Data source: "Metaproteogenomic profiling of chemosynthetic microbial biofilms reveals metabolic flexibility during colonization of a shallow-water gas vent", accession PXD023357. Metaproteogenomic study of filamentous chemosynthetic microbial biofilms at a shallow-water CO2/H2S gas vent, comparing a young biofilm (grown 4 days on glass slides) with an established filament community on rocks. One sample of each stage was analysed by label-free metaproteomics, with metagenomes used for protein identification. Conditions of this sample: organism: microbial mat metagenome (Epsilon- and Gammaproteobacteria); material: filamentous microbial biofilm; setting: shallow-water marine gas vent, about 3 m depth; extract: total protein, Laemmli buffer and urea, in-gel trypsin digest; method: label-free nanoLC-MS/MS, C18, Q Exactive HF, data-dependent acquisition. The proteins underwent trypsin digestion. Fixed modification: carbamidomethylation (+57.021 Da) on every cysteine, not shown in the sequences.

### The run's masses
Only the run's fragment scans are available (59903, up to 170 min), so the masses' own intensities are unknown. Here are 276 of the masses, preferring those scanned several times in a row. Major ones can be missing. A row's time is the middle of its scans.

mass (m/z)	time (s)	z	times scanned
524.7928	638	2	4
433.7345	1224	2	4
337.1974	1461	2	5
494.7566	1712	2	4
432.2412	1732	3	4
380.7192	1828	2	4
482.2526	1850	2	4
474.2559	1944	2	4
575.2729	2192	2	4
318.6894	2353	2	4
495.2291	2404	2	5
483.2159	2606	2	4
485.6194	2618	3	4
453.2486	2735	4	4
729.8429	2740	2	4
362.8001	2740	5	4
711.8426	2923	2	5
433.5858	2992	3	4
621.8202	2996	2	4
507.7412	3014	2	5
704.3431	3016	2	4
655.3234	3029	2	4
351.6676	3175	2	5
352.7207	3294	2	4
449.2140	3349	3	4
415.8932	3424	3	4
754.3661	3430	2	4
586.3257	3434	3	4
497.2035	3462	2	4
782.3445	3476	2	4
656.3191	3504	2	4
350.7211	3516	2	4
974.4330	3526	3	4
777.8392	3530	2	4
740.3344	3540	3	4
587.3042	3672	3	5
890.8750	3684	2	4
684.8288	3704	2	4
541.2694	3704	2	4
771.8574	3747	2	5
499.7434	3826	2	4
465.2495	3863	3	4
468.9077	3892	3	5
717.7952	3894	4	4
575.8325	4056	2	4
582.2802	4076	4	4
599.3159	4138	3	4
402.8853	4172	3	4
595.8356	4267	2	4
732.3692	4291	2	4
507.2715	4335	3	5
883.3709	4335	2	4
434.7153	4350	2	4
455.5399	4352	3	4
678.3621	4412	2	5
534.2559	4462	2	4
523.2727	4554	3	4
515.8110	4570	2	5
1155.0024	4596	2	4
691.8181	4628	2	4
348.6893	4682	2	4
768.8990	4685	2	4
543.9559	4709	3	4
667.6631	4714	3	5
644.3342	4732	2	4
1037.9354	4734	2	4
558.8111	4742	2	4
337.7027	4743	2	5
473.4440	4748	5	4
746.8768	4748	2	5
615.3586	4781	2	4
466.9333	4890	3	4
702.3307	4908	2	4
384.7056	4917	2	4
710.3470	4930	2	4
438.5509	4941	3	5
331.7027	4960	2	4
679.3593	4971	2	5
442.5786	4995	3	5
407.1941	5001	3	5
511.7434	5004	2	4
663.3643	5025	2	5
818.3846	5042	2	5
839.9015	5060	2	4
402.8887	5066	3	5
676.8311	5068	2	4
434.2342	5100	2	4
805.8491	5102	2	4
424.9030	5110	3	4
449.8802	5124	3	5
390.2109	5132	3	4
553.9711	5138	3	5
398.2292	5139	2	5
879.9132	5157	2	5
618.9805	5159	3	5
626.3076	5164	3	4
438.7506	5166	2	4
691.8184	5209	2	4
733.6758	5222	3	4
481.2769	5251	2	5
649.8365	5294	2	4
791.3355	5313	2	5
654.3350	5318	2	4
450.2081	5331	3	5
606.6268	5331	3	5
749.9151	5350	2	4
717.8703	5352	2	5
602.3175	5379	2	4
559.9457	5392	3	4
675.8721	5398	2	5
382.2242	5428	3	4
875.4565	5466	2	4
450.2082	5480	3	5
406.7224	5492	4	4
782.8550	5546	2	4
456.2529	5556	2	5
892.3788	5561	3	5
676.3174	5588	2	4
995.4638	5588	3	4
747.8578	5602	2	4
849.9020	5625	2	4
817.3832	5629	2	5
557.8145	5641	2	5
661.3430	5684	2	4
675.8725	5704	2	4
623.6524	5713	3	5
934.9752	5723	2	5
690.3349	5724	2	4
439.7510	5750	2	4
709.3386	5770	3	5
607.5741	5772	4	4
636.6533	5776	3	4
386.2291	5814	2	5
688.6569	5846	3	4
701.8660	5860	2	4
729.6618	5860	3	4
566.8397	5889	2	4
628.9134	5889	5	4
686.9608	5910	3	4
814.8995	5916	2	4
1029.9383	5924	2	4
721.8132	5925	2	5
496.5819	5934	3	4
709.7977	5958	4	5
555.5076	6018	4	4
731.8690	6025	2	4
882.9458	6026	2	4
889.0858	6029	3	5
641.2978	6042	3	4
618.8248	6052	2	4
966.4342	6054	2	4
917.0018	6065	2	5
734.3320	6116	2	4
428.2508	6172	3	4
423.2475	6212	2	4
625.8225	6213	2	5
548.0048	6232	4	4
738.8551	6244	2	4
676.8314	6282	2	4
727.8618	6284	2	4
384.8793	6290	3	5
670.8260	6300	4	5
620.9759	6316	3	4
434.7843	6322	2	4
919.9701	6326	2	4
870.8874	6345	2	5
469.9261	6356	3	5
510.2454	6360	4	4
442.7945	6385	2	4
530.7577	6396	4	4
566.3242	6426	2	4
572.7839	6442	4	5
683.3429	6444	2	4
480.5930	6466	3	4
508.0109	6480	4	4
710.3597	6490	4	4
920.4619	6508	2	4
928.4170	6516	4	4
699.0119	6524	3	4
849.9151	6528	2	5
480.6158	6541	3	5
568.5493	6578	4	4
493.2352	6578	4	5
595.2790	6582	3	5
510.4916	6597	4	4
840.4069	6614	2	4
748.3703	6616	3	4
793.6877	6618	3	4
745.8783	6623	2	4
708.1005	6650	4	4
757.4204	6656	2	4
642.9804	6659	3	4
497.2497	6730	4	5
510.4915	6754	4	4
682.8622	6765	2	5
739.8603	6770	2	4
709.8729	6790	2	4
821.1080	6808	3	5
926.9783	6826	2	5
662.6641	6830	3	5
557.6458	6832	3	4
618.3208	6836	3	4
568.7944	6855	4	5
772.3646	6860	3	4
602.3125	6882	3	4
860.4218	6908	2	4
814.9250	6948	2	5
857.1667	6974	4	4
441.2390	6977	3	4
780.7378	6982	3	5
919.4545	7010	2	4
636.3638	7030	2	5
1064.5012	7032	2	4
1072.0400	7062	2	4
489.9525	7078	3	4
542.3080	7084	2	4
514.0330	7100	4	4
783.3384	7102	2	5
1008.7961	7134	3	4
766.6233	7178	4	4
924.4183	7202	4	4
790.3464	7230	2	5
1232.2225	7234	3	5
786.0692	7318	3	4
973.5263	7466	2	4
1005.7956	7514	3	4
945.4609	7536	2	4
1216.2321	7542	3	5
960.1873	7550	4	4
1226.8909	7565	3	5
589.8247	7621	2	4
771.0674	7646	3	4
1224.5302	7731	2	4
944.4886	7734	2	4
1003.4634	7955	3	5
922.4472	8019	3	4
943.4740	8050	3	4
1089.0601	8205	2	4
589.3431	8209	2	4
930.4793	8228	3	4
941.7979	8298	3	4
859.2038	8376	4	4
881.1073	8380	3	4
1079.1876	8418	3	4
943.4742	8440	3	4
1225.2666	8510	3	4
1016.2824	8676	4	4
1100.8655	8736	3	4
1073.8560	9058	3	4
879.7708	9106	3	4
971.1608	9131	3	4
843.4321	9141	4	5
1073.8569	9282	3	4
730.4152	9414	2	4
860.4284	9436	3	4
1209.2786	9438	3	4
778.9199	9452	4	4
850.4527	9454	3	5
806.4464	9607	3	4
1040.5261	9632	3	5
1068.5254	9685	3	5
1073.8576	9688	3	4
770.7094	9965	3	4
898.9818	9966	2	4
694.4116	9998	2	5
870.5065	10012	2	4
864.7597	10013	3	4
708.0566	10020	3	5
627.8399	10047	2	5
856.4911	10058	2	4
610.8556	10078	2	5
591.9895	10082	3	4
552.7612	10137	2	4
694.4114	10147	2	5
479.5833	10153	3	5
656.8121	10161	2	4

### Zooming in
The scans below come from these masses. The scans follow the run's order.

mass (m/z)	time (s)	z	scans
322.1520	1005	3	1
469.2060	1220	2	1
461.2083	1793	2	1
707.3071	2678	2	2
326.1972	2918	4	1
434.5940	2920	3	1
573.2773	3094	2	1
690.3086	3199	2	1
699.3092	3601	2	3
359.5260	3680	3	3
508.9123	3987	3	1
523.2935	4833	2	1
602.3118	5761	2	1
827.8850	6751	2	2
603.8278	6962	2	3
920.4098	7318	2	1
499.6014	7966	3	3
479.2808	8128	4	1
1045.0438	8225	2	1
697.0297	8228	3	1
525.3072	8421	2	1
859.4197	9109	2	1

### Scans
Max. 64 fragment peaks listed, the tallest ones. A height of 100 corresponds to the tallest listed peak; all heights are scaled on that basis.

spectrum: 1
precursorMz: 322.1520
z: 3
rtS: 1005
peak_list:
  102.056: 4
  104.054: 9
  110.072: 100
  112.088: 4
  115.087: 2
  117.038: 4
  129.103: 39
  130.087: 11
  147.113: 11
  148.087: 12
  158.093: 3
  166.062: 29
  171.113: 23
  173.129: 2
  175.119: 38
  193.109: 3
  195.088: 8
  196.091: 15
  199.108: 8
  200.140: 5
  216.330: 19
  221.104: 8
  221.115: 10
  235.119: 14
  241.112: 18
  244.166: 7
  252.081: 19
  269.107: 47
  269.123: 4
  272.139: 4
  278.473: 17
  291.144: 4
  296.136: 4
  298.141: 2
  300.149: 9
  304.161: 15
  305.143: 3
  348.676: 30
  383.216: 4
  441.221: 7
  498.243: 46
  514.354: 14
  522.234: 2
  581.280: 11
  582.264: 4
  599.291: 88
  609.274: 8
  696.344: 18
Suggested sequence: MHPTGHER
Chance of being right: 0.99
Fragment matches:
175.12,y1
304.16,y2
441.22,y3
221.12,y3(2+)
498.24,y4
599.29,y5
300.15,y5(2+)
696.34,y6
348.68,y6(2+)
278.47,y7(3+)
269.11,b2
158.09,y1-17
581.28,y5-18
582.26,y5-17
291.14,y5-18(2+)
241.11,a2
171.11,int(PT-28)
195.09,int(GH)
199.11,int(PT)
235.12,int(HP)
296.14,int(TGH)
522.23,int(PTGHE)
102.06,immonium E
104.05,immonium M
110.07,immonium H
112.09,immonium R-17

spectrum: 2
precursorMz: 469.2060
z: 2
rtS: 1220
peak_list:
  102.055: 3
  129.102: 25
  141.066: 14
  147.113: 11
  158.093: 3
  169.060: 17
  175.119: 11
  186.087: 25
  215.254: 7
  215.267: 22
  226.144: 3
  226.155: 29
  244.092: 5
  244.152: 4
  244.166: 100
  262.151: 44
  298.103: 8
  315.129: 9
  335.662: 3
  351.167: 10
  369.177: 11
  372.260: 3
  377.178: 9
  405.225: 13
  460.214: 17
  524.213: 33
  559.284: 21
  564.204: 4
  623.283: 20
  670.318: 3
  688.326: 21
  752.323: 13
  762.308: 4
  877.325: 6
Suggested sequence: ANEVM[Oxidation]DSR
Chance of being right: 0.99
Fragment matches:
175.12,y1
262.15,y2
377.18,y3
524.21,y4
623.28,y5
752.32,y6
186.09,b2
315.13,b3
460.21,y4-64
559.28,y5-64
688.33,y6-64
169.06,b2-17
298.10,b3-17
158.09,a2
102.06,immonium E

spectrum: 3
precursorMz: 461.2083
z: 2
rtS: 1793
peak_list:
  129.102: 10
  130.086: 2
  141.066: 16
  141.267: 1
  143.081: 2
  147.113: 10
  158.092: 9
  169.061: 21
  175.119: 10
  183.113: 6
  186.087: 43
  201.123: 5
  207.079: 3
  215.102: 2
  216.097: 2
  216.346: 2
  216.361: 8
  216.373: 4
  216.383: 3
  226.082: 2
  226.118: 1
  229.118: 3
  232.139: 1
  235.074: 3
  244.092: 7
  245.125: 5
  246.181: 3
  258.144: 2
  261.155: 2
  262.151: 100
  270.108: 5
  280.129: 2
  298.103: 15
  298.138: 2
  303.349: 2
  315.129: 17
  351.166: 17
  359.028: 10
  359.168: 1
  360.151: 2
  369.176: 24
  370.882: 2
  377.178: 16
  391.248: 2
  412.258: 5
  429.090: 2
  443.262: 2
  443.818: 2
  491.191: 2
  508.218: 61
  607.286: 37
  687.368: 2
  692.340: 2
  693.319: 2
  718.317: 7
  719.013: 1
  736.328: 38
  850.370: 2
Relative to scan 2, the neutral mass is about 16.00 Da lighter. Recurring here: that scan's b2, b3, y1, y2 and y3. Shifted by that mass: that scan's y4 to 508.22, y5 to 607.29, y6 to 736.33.
Suggested sequence: ANEVMDSR
Chance of being right: 0.99
Fragment matches:
175.12,y1
262.15,y2
377.18,y3
508.22,y4
607.29,y5
736.33,y6
850.37,y7
186.09,b2
315.13,b3
245.13,y2-17
359.17,y3-18
360.15,y3-17
491.19,y4-17
718.32,y6-18
169.06,b2-17
298.10,b3-17
158.09,a2
201.12,int(EV-28)
216.10,int(NE-28)
226.08,int(NE-18)
229.12,int(EV)
244.09,int(NE)

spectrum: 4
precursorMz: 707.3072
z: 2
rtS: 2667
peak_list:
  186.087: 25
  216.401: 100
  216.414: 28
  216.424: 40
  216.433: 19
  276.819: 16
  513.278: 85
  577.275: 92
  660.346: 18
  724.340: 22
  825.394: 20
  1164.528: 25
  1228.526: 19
Suggested sequence: GQSSNDTFPTGM[Oxidation]R
Chance of being right: 0.90
Fragment matches:
577.28,y5
724.34,y6
825.39,y7
1228.53,y11
186.09,b2
513.28,y5-64
660.35,y6-64
1164.53,y11-64

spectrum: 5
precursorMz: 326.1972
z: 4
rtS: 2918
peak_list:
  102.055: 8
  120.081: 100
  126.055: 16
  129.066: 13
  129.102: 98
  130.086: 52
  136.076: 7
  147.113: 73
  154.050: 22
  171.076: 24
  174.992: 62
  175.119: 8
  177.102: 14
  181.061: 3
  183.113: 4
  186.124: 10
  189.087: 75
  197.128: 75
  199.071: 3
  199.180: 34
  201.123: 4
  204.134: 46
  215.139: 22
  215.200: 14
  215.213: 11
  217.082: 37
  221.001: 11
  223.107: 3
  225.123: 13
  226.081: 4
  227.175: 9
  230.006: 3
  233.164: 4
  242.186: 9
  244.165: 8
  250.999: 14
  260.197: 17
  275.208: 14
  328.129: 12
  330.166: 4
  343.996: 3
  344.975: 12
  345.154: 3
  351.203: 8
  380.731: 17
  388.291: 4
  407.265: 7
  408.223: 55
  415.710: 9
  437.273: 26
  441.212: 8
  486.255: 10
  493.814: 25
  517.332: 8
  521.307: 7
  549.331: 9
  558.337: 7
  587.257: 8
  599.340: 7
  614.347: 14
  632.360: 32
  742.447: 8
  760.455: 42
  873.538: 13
Suggested sequence: VSEIIKDEIKK
Chance of being right: 0.99
Fragment matches:
147.11,y1
275.21,y2
388.29,y3
517.33,y4
632.36,y5
760.46,y6
380.73,y6(2+)
873.54,y7
437.27,y7(2+)
493.81,y8(2+)
558.34,y9(2+)
129.10,y1-18
130.09,y1-17
614.35,y5-18
742.45,y6-18
549.33,y9-18(2+)
330.17,int(SEI)
486.26,int(IKDE)
102.06,immonium E

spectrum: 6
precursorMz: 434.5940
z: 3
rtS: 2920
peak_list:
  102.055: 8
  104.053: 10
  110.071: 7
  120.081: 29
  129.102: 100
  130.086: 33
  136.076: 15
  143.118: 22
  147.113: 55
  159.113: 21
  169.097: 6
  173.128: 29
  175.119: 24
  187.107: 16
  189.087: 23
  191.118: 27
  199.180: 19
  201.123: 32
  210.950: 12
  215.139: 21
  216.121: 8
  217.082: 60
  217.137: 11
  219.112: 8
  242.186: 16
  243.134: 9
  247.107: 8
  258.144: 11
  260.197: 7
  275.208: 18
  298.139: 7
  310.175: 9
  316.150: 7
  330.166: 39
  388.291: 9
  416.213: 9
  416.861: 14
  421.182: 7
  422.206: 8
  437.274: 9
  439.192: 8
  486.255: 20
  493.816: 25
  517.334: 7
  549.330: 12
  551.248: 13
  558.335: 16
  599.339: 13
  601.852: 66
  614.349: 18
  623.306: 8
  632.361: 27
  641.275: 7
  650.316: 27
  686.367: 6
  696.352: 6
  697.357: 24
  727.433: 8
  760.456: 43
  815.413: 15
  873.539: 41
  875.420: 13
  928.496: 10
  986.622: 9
The same neutral mass as scan 5, at another charge and at about the same time. Shared peaks include scan 5's y3, y4, y5, y6, y7, y7(2+), y8(2+) and y9(2+).
Suggested sequence: VSEIIKDEIKK
Chance of being right: 0.99
Fragment matches:
147.11,y1
275.21,y2
388.29,y3
517.33,y4
632.36,y5
760.46,y6
873.54,y7
437.27,y7(2+)
986.62,y8
493.82,y8(2+)
558.34,y9(2+)
601.85,y10(2+)
187.11,b2
316.15,b3
129.10,y1-18
130.09,y1-17
614.35,y5-18
549.33,y9-18(2+)
169.10,b2-18
298.14,b3-18
159.11,a2
330.17,int(SEI)
486.26,int(IKDE)
102.06,immonium E

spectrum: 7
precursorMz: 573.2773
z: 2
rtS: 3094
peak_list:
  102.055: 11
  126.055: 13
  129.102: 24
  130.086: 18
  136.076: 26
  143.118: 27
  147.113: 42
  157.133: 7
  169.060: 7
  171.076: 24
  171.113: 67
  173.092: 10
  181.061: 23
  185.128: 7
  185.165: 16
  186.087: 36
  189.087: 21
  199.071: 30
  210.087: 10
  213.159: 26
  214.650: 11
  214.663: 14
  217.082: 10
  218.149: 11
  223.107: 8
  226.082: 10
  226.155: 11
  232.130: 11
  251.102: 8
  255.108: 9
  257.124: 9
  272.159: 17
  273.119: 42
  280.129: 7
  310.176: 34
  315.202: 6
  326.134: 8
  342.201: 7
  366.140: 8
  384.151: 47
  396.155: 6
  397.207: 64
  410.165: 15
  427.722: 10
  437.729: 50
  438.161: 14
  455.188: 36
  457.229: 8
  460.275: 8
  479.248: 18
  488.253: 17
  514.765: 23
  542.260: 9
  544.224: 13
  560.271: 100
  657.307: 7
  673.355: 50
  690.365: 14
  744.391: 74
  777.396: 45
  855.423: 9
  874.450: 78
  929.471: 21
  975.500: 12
Suggested sequence: ESGQAIYSYK
Chance of being right: 0.99
Fragment matches:
147.11,y1
310.18,y2
397.21,y3
560.27,y4
673.36,y5
744.39,y6
929.47,y8
217.08,b2
129.10,y1-18
130.09,y1-17
542.26,y4-18
855.42,y7-17
427.72,y7-18(2+)
199.07,b2-18
384.15,b4-18
455.19,b5-18
102.06,a1
189.09,a2
157.13,int(AI-28)
185.13,int(AI)
186.09,int(GQ)
223.11,int(YS-28)
251.10,int(YS)
255.11,int(SGQ-18)
257.12,int(GQA)
273.12,int(SGQ)
136.08,immonium Y

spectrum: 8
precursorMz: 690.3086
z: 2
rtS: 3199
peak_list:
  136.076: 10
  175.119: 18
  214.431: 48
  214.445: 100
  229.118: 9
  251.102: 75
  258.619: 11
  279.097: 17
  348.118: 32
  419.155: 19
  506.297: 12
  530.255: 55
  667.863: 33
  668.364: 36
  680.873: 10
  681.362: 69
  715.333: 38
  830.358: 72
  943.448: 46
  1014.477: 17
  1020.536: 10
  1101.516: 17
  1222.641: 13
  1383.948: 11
Suggested sequence: DYASIDNAPEER
Chance of being right: 0.60
Close rivals: DYSAIDNAPEER [0.40]
The order of two neighbouring residues is in doubt.
Fragment matches for the first candidate:
175.12,y1
530.26,y4
715.33,y6
830.36,y7
943.45,y8
1101.52,y10
279.10,b2
419.16,b4-18
251.10,a2
229.12,int(ID)
136.08,immonium Y

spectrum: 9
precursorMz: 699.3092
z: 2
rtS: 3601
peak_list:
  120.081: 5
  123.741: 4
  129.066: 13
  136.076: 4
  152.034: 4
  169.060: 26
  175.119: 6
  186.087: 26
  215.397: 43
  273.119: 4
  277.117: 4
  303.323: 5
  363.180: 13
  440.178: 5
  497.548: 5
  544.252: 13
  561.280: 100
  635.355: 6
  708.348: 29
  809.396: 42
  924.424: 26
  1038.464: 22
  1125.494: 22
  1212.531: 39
Relative to scan 4, the neutral mass is about 16.00 Da lighter. Recurring here: that scan's b2. Moved by the same mass: that scan's y5 to 561.28, y6 to 708.35, y7 to 809.40, y11 to 1212.53.
Suggested sequence: GQSSNDTFPTGMR
Chance of being right: 0.99
Fragment matches:
175.12,y1
363.18,y3
561.28,y5
708.35,y6
809.40,y7
924.42,y8
1038.46,y9
1125.49,y10
1212.53,y11
186.09,b2
273.12,b3
544.25,y5-17
169.06,b2-17
120.08,immonium F

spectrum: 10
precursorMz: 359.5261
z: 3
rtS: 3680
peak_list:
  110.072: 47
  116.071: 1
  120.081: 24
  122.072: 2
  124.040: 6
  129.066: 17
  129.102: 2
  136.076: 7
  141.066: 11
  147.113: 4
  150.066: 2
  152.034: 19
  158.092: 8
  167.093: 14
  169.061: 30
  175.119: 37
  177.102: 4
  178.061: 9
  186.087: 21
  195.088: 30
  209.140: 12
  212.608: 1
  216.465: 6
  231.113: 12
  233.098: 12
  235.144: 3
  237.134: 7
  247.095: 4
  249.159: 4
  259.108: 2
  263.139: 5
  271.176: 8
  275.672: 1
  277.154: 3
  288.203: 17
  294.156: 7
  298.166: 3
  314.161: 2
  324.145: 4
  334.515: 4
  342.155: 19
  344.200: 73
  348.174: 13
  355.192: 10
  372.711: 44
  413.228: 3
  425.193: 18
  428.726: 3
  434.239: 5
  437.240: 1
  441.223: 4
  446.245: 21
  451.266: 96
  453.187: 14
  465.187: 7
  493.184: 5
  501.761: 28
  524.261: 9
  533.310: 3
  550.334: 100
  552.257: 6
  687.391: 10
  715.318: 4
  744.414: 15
Suggested sequence: GQFGHVYLR
Chance of being right: 0.99
Fragment matches:
175.12,y1
288.20,y2
451.27,y3
550.33,y4
275.67,y4(2+)
687.39,y5
344.20,y5(2+)
744.41,y6
372.71,y6(2+)
446.25,y7(2+)
186.09,b2
271.18,y2-17
434.24,y3-17
533.31,y4-17
501.76,y8-17(2+)
169.06,b2-17
158.09,a2
167.09,int(GH-28)
195.09,int(GH)
209.14,int(HV-28)
235.14,int(VY-28)
237.13,int(HV)
249.16,int(YL-28)
263.14,int(VY)
277.15,int(YL)
294.16,int(GHV)
342.16,int(FGH)
441.22,int(FGHV)
110.07,immonium H
120.08,immonium F
136.08,immonium Y

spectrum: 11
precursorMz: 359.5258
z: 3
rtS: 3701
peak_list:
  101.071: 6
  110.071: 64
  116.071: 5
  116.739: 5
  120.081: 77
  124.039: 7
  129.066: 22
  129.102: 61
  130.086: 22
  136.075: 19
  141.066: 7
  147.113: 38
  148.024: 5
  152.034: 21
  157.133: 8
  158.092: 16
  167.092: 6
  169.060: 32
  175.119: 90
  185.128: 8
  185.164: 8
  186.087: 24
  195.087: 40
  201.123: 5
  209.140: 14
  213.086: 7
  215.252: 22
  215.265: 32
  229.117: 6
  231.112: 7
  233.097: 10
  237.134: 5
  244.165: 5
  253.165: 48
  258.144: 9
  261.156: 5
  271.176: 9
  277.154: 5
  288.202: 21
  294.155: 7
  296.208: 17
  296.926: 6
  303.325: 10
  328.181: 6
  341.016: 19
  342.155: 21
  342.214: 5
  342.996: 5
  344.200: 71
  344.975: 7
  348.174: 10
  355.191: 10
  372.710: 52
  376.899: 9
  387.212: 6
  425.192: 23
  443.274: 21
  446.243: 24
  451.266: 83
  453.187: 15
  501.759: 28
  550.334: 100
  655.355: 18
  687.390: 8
Same precursor as scan 10 and at about the same time. The peaks in common include scan 10's y1, y2, y3, y4, y5, y5(2+), y6(2+) and y7(2+).
Suggested sequence: GQFGHVYLR
Chance of being right: 0.99
Fragment matches:
175.12,y1
288.20,y2
451.27,y3
550.33,y4
687.39,y5
344.20,y5(2+)
372.71,y6(2+)
446.24,y7(2+)
186.09,b2
271.18,y2-17
501.76,y8-17(2+)
169.06,b2-17
158.09,a2
167.09,int(GH-28)
195.09,int(GH)
209.14,int(HV-28)
237.13,int(HV)
277.15,int(YL)
294.16,int(GHV)
342.16,int(FGH)
101.07,immonium Q
110.07,immonium H
120.08,immonium F
136.08,immonium Y

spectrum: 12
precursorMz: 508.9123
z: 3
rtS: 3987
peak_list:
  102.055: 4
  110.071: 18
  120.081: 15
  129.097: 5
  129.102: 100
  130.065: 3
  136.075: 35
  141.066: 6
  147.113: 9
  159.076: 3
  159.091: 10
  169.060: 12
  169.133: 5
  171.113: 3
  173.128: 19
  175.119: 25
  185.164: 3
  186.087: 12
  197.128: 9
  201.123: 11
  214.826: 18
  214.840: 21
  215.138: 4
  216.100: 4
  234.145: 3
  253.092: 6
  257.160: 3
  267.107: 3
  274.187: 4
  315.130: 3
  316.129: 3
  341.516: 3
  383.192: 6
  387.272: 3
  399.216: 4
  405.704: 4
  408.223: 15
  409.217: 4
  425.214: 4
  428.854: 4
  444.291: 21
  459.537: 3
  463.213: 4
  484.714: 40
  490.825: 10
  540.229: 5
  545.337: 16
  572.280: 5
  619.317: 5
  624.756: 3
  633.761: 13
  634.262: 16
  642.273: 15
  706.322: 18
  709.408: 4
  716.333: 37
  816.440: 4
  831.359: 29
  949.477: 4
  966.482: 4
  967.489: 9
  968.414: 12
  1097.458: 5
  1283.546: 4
Suggested sequence: IKWEHDGSFSYR
Chance of being right: 0.99
Fragment matches:
175.12,y1
425.21,y3
572.28,y4
716.33,y6
831.36,y7
968.41,y8
484.71,y8(2+)
1097.46,y9
1283.55,y10
642.27,y10(2+)
706.32,y11(2+)
540.23,y9-18(2+)
633.76,y10-17(2+)
253.09,int(HD)
267.11,int(EH)
316.13,int(WE)
102.06,immonium E
110.07,immonium H
120.08,immonium F
136.08,immonium Y
159.09,immonium W
634.26,y10-17(2+) 13C

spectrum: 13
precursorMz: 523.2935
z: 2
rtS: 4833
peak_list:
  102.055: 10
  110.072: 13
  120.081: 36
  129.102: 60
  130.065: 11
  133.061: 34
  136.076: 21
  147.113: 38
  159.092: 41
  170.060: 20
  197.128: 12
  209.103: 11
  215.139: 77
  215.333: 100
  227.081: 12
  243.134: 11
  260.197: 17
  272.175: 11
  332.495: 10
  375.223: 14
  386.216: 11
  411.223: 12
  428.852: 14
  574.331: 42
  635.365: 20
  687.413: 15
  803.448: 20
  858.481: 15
Suggested sequence: unknown

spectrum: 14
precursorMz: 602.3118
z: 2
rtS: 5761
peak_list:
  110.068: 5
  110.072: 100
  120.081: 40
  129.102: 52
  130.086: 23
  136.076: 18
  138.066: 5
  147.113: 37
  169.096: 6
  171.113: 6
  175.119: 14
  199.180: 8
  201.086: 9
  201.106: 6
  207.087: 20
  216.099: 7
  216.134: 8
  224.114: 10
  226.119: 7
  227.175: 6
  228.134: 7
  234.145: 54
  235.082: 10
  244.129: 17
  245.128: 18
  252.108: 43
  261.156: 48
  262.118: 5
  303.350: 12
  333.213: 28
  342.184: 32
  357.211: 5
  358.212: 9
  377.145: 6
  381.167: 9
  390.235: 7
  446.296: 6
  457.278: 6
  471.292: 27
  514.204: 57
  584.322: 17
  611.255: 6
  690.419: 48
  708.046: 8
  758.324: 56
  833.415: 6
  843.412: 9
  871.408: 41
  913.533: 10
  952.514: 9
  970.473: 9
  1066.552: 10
Suggested sequence: HNFDPFIVSK
Chance of being right: 0.98
Fragment matches:
147.11,y1
234.15,y2
333.21,y3
446.30,y4
690.42,y6
952.51,y8
1066.55,y9
252.11,b2
514.20,b4
611.26,b5
758.32,b6
871.41,b7
970.47,b8
129.10,y1-18
130.09,y1-17
216.13,y2-18
235.08,b2-17
381.17,b3-18
224.11,a2
843.41,a7
245.13,int(PF)
262.12,int(NF)
358.21,int(PFI)
377.15,int(NFD)
457.28,int(PFIV)
110.07,immonium H
120.08,immonium F

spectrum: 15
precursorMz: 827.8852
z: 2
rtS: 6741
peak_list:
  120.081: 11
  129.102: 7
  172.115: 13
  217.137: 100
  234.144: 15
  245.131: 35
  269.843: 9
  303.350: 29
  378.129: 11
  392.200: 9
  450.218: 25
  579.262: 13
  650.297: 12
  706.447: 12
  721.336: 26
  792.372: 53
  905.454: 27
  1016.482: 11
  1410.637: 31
Suggested sequence: MIFDDQLAAAESESK
Chance of being right: 0.99
Fragment matches:
234.14,y2
450.22,y4
579.26,y5
650.30,y6
721.34,y7
792.37,y8
905.45,y9
1410.64,y13
245.13,b2
392.20,b3
129.10,y1-18
1016.48,y10-17
217.14,a2
378.13,int(FDD)
120.08,immonium F

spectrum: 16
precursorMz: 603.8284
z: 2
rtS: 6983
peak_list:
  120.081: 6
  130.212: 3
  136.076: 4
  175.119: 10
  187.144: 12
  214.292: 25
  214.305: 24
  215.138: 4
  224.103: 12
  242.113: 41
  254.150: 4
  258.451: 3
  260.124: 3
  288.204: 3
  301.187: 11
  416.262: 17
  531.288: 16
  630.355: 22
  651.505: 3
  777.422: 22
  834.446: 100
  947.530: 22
Suggested sequence: ASTLGFVDQLR
Chance of being right: 0.99
Fragment matches:
175.12,y1
288.20,y2
416.26,y3
531.29,y4
630.36,y5
777.42,y6
834.45,y7
947.53,y8
260.12,b3
242.11,b3-18
187.14,int(TL-28)
215.14,int(TL)
120.08,immonium F

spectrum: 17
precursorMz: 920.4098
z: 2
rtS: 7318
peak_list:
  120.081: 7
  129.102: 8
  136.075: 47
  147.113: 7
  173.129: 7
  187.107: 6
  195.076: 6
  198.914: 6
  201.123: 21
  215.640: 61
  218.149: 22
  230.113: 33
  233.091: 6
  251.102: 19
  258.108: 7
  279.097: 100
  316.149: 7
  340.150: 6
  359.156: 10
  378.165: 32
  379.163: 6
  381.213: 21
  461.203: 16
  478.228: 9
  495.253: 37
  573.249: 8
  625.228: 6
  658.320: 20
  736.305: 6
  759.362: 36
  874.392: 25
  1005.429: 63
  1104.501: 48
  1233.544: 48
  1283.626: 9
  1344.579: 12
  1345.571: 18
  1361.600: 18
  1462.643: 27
Suggested sequence: no confident match

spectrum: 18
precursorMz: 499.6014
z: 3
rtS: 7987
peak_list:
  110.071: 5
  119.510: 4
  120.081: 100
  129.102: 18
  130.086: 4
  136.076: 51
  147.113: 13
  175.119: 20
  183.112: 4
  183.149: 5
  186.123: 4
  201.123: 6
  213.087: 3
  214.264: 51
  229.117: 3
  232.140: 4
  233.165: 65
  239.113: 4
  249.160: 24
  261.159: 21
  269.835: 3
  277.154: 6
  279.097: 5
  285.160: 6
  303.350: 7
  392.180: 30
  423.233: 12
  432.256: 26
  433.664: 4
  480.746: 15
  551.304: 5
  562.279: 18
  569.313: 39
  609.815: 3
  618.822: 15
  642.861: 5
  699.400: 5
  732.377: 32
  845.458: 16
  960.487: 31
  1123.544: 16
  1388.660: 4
Suggested sequence: LFLYDLYHTVGR
Chance of being right: 0.99
Fragment matches:
175.12,y1
232.14,y2
432.26,y4
569.31,y5
285.16,y5(2+)
732.38,y6
845.46,y7
423.23,y7(2+)
960.49,y8
480.75,y8(2+)
1123.54,y9
562.28,y9(2+)
618.82,y10(2+)
261.16,b2
551.30,y5-18
609.82,y10-18(2+)
233.17,a2
183.11,int(TV-18)
201.12,int(TV)
229.12,int(DL)
239.11,int(HT)
249.16,int(LY-28)
277.15,int(LY)
279.10,int(YD)
392.18,int(LYD)
110.07,immonium H
120.08,immonium F
136.08,immonium Y

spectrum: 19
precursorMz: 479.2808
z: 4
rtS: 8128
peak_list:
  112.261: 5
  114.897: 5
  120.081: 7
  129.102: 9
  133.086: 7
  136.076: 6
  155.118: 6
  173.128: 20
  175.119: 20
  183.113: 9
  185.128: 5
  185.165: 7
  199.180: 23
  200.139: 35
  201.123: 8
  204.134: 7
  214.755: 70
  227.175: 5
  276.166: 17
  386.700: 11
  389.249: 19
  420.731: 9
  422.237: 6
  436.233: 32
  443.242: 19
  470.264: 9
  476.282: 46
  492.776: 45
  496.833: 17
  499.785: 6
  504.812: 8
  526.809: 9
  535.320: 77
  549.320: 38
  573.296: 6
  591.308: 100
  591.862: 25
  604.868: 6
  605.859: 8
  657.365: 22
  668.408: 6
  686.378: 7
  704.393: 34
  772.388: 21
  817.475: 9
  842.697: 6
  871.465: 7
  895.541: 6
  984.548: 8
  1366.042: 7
Suggested sequence: RVESGKDVIILLDSITR
Chance of being right: 0.99
Fragment matches:
175.12,y1
276.17,y2
389.25,y3
476.28,y4
591.31,y5
704.39,y6
817.48,y7
657.37,b6
772.39,b7
386.70,b7(2+)
871.47,b8
436.23,b8(2+)
984.55,b9
492.78,b9(2+)
549.32,b10(2+)
605.86,b11(2+)
573.30,y5-18
686.38,y6-18
120.08,b2-17(2+)
173.13,int(SI-28)
183.11,int(SI-18)
199.18,int(II-28)
201.12,int(SI)
227.18,int(II)

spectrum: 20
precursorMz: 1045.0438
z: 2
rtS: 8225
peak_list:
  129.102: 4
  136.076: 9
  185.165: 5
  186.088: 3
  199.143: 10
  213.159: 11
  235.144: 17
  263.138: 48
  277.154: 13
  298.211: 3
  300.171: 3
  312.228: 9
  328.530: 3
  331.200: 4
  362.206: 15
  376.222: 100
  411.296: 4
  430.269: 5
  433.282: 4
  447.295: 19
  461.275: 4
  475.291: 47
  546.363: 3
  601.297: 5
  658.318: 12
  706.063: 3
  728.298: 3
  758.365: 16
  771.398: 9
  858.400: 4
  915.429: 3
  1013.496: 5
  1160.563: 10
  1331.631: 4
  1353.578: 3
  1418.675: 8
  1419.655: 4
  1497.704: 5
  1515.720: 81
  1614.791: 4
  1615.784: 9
Suggested sequence: VYLVVPSGNFGNALGGYYAK
Chance of being right: 0.99
Fragment matches:
601.30,y5
658.32,y6
771.40,y7
1013.50,y10
1160.56,y11
1331.63,y13
1418.68,y14
1515.72,y15
758.37,y15(2+)
1614.79,y16
263.14,b2
376.22,b3
475.29,b4
129.10,y1-18
1497.70,y15-18
235.14,a2
447.30,a4
185.17,int(LV-28)
186.09,int(NA)
199.14,int(VV)
213.16,int(LV)
277.15,int(YL)
312.23,int(LVV)
136.08,immonium Y

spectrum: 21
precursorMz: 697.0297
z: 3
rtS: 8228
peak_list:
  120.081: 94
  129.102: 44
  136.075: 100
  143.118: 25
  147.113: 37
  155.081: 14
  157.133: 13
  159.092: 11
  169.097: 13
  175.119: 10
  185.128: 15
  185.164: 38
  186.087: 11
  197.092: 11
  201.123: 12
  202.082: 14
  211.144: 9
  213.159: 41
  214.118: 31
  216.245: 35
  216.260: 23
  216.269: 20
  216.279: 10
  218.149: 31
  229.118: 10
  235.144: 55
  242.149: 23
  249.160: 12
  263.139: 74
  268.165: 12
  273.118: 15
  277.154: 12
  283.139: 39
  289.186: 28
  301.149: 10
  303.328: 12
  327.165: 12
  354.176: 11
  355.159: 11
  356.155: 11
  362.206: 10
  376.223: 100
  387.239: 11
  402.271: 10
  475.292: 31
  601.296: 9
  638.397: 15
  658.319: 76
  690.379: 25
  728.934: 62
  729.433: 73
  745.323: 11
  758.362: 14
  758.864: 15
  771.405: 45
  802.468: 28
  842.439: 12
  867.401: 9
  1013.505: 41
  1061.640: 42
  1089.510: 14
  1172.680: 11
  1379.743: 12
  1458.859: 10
Same neutral mass as scan 20, in a different charge state and at about the same time. Shared peaks include scan 20's b2, b3, b4, y5, y6, y7, y10 and y15(2+).
Suggested sequence: VYLVVPSGNFGNALGGYYAK
Chance of being right: 0.99
Fragment matches:
147.11,y1
218.15,y2
601.30,y5
301.15,y5(2+)
658.32,y6
771.41,y7
842.44,y8
1013.51,y10
758.36,y15(2+)
263.14,b2
376.22,b3
475.29,b4
129.10,y1-18
201.12,y2-17
235.14,a2
157.13,int(AL-28)
185.13,int(AL)
185.16,int(LV-28)
186.09,int(NA)
213.16,int(LV)
242.15,int(ALG)
249.16,int(YL-28)
277.15,int(YL)
356.16,int(PSGN)
120.08,immonium F
136.08,immonium Y
758.86,y15(2+) 13C
Apparently also in the isolation window: VNSAIFPGLQGGPLVHVIAAK (3+), giving b2 214.12, y3 289.19, y4 402.27, y6 638.40, y11 1061.64

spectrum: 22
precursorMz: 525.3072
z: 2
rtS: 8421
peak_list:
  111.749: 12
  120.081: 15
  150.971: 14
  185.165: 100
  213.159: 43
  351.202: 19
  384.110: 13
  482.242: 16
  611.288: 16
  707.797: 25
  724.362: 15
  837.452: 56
Suggested sequence: IVILEMFGK
Chance of being right: 0.99
Fragment matches:
351.20,y3
482.24,y4
611.29,y5
724.36,y6
837.45,y7
213.16,b2
185.17,a2
120.08,immonium F

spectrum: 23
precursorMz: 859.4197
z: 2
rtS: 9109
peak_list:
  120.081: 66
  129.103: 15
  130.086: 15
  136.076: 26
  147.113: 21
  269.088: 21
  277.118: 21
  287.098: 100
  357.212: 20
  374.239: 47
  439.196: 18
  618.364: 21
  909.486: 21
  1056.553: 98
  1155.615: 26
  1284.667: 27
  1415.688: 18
Suggested sequence: DGNFEVFYQMLNLK
Chance of being right: 0.99
Fragment matches:
147.11,y1
374.24,y3
618.36,y5
909.49,y7
1056.55,y8
1155.62,y9
1284.67,y10
287.10,b3
129.10,y1-18
130.09,y1-17
357.21,y3-17
269.09,b3-18
277.12,int(FE)
439.20,int(FYQ)
120.08,immonium F
136.08,immonium Y

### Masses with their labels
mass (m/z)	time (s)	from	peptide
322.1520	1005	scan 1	MHPTGHER
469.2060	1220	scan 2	ANEVM[Oxidation]DSR
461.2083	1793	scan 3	ANEVMDSR
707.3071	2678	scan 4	GQSSNDTFPTGM[Oxidation]R
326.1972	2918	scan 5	VSEIIKDEIKK
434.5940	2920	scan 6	VSEIIKDEIKK
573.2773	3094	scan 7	ESGQAIYSYK
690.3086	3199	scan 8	DYASIDNAPEER (uncertain)
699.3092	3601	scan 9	GQSSNDTFPTGMR
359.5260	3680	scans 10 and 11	GQFGHVYLR
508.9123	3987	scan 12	IKWEHDGSFSYR
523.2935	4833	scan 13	not assigned
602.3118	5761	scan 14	HNFDPFIVSK
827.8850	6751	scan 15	MIFDDQLAAAESESK
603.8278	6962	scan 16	ASTLGFVDQLR
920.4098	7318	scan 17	not assigned
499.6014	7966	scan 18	LFLYDLYHTVGR
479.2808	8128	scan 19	RVESGKDVIILLDSITR
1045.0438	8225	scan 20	VYLVVPSGNFGNALGGYYAK
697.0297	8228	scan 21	VYLVVPSGNFGNALGGYYAK
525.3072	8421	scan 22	IVILEMFGK
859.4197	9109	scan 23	DGNFEVFYQMLNLK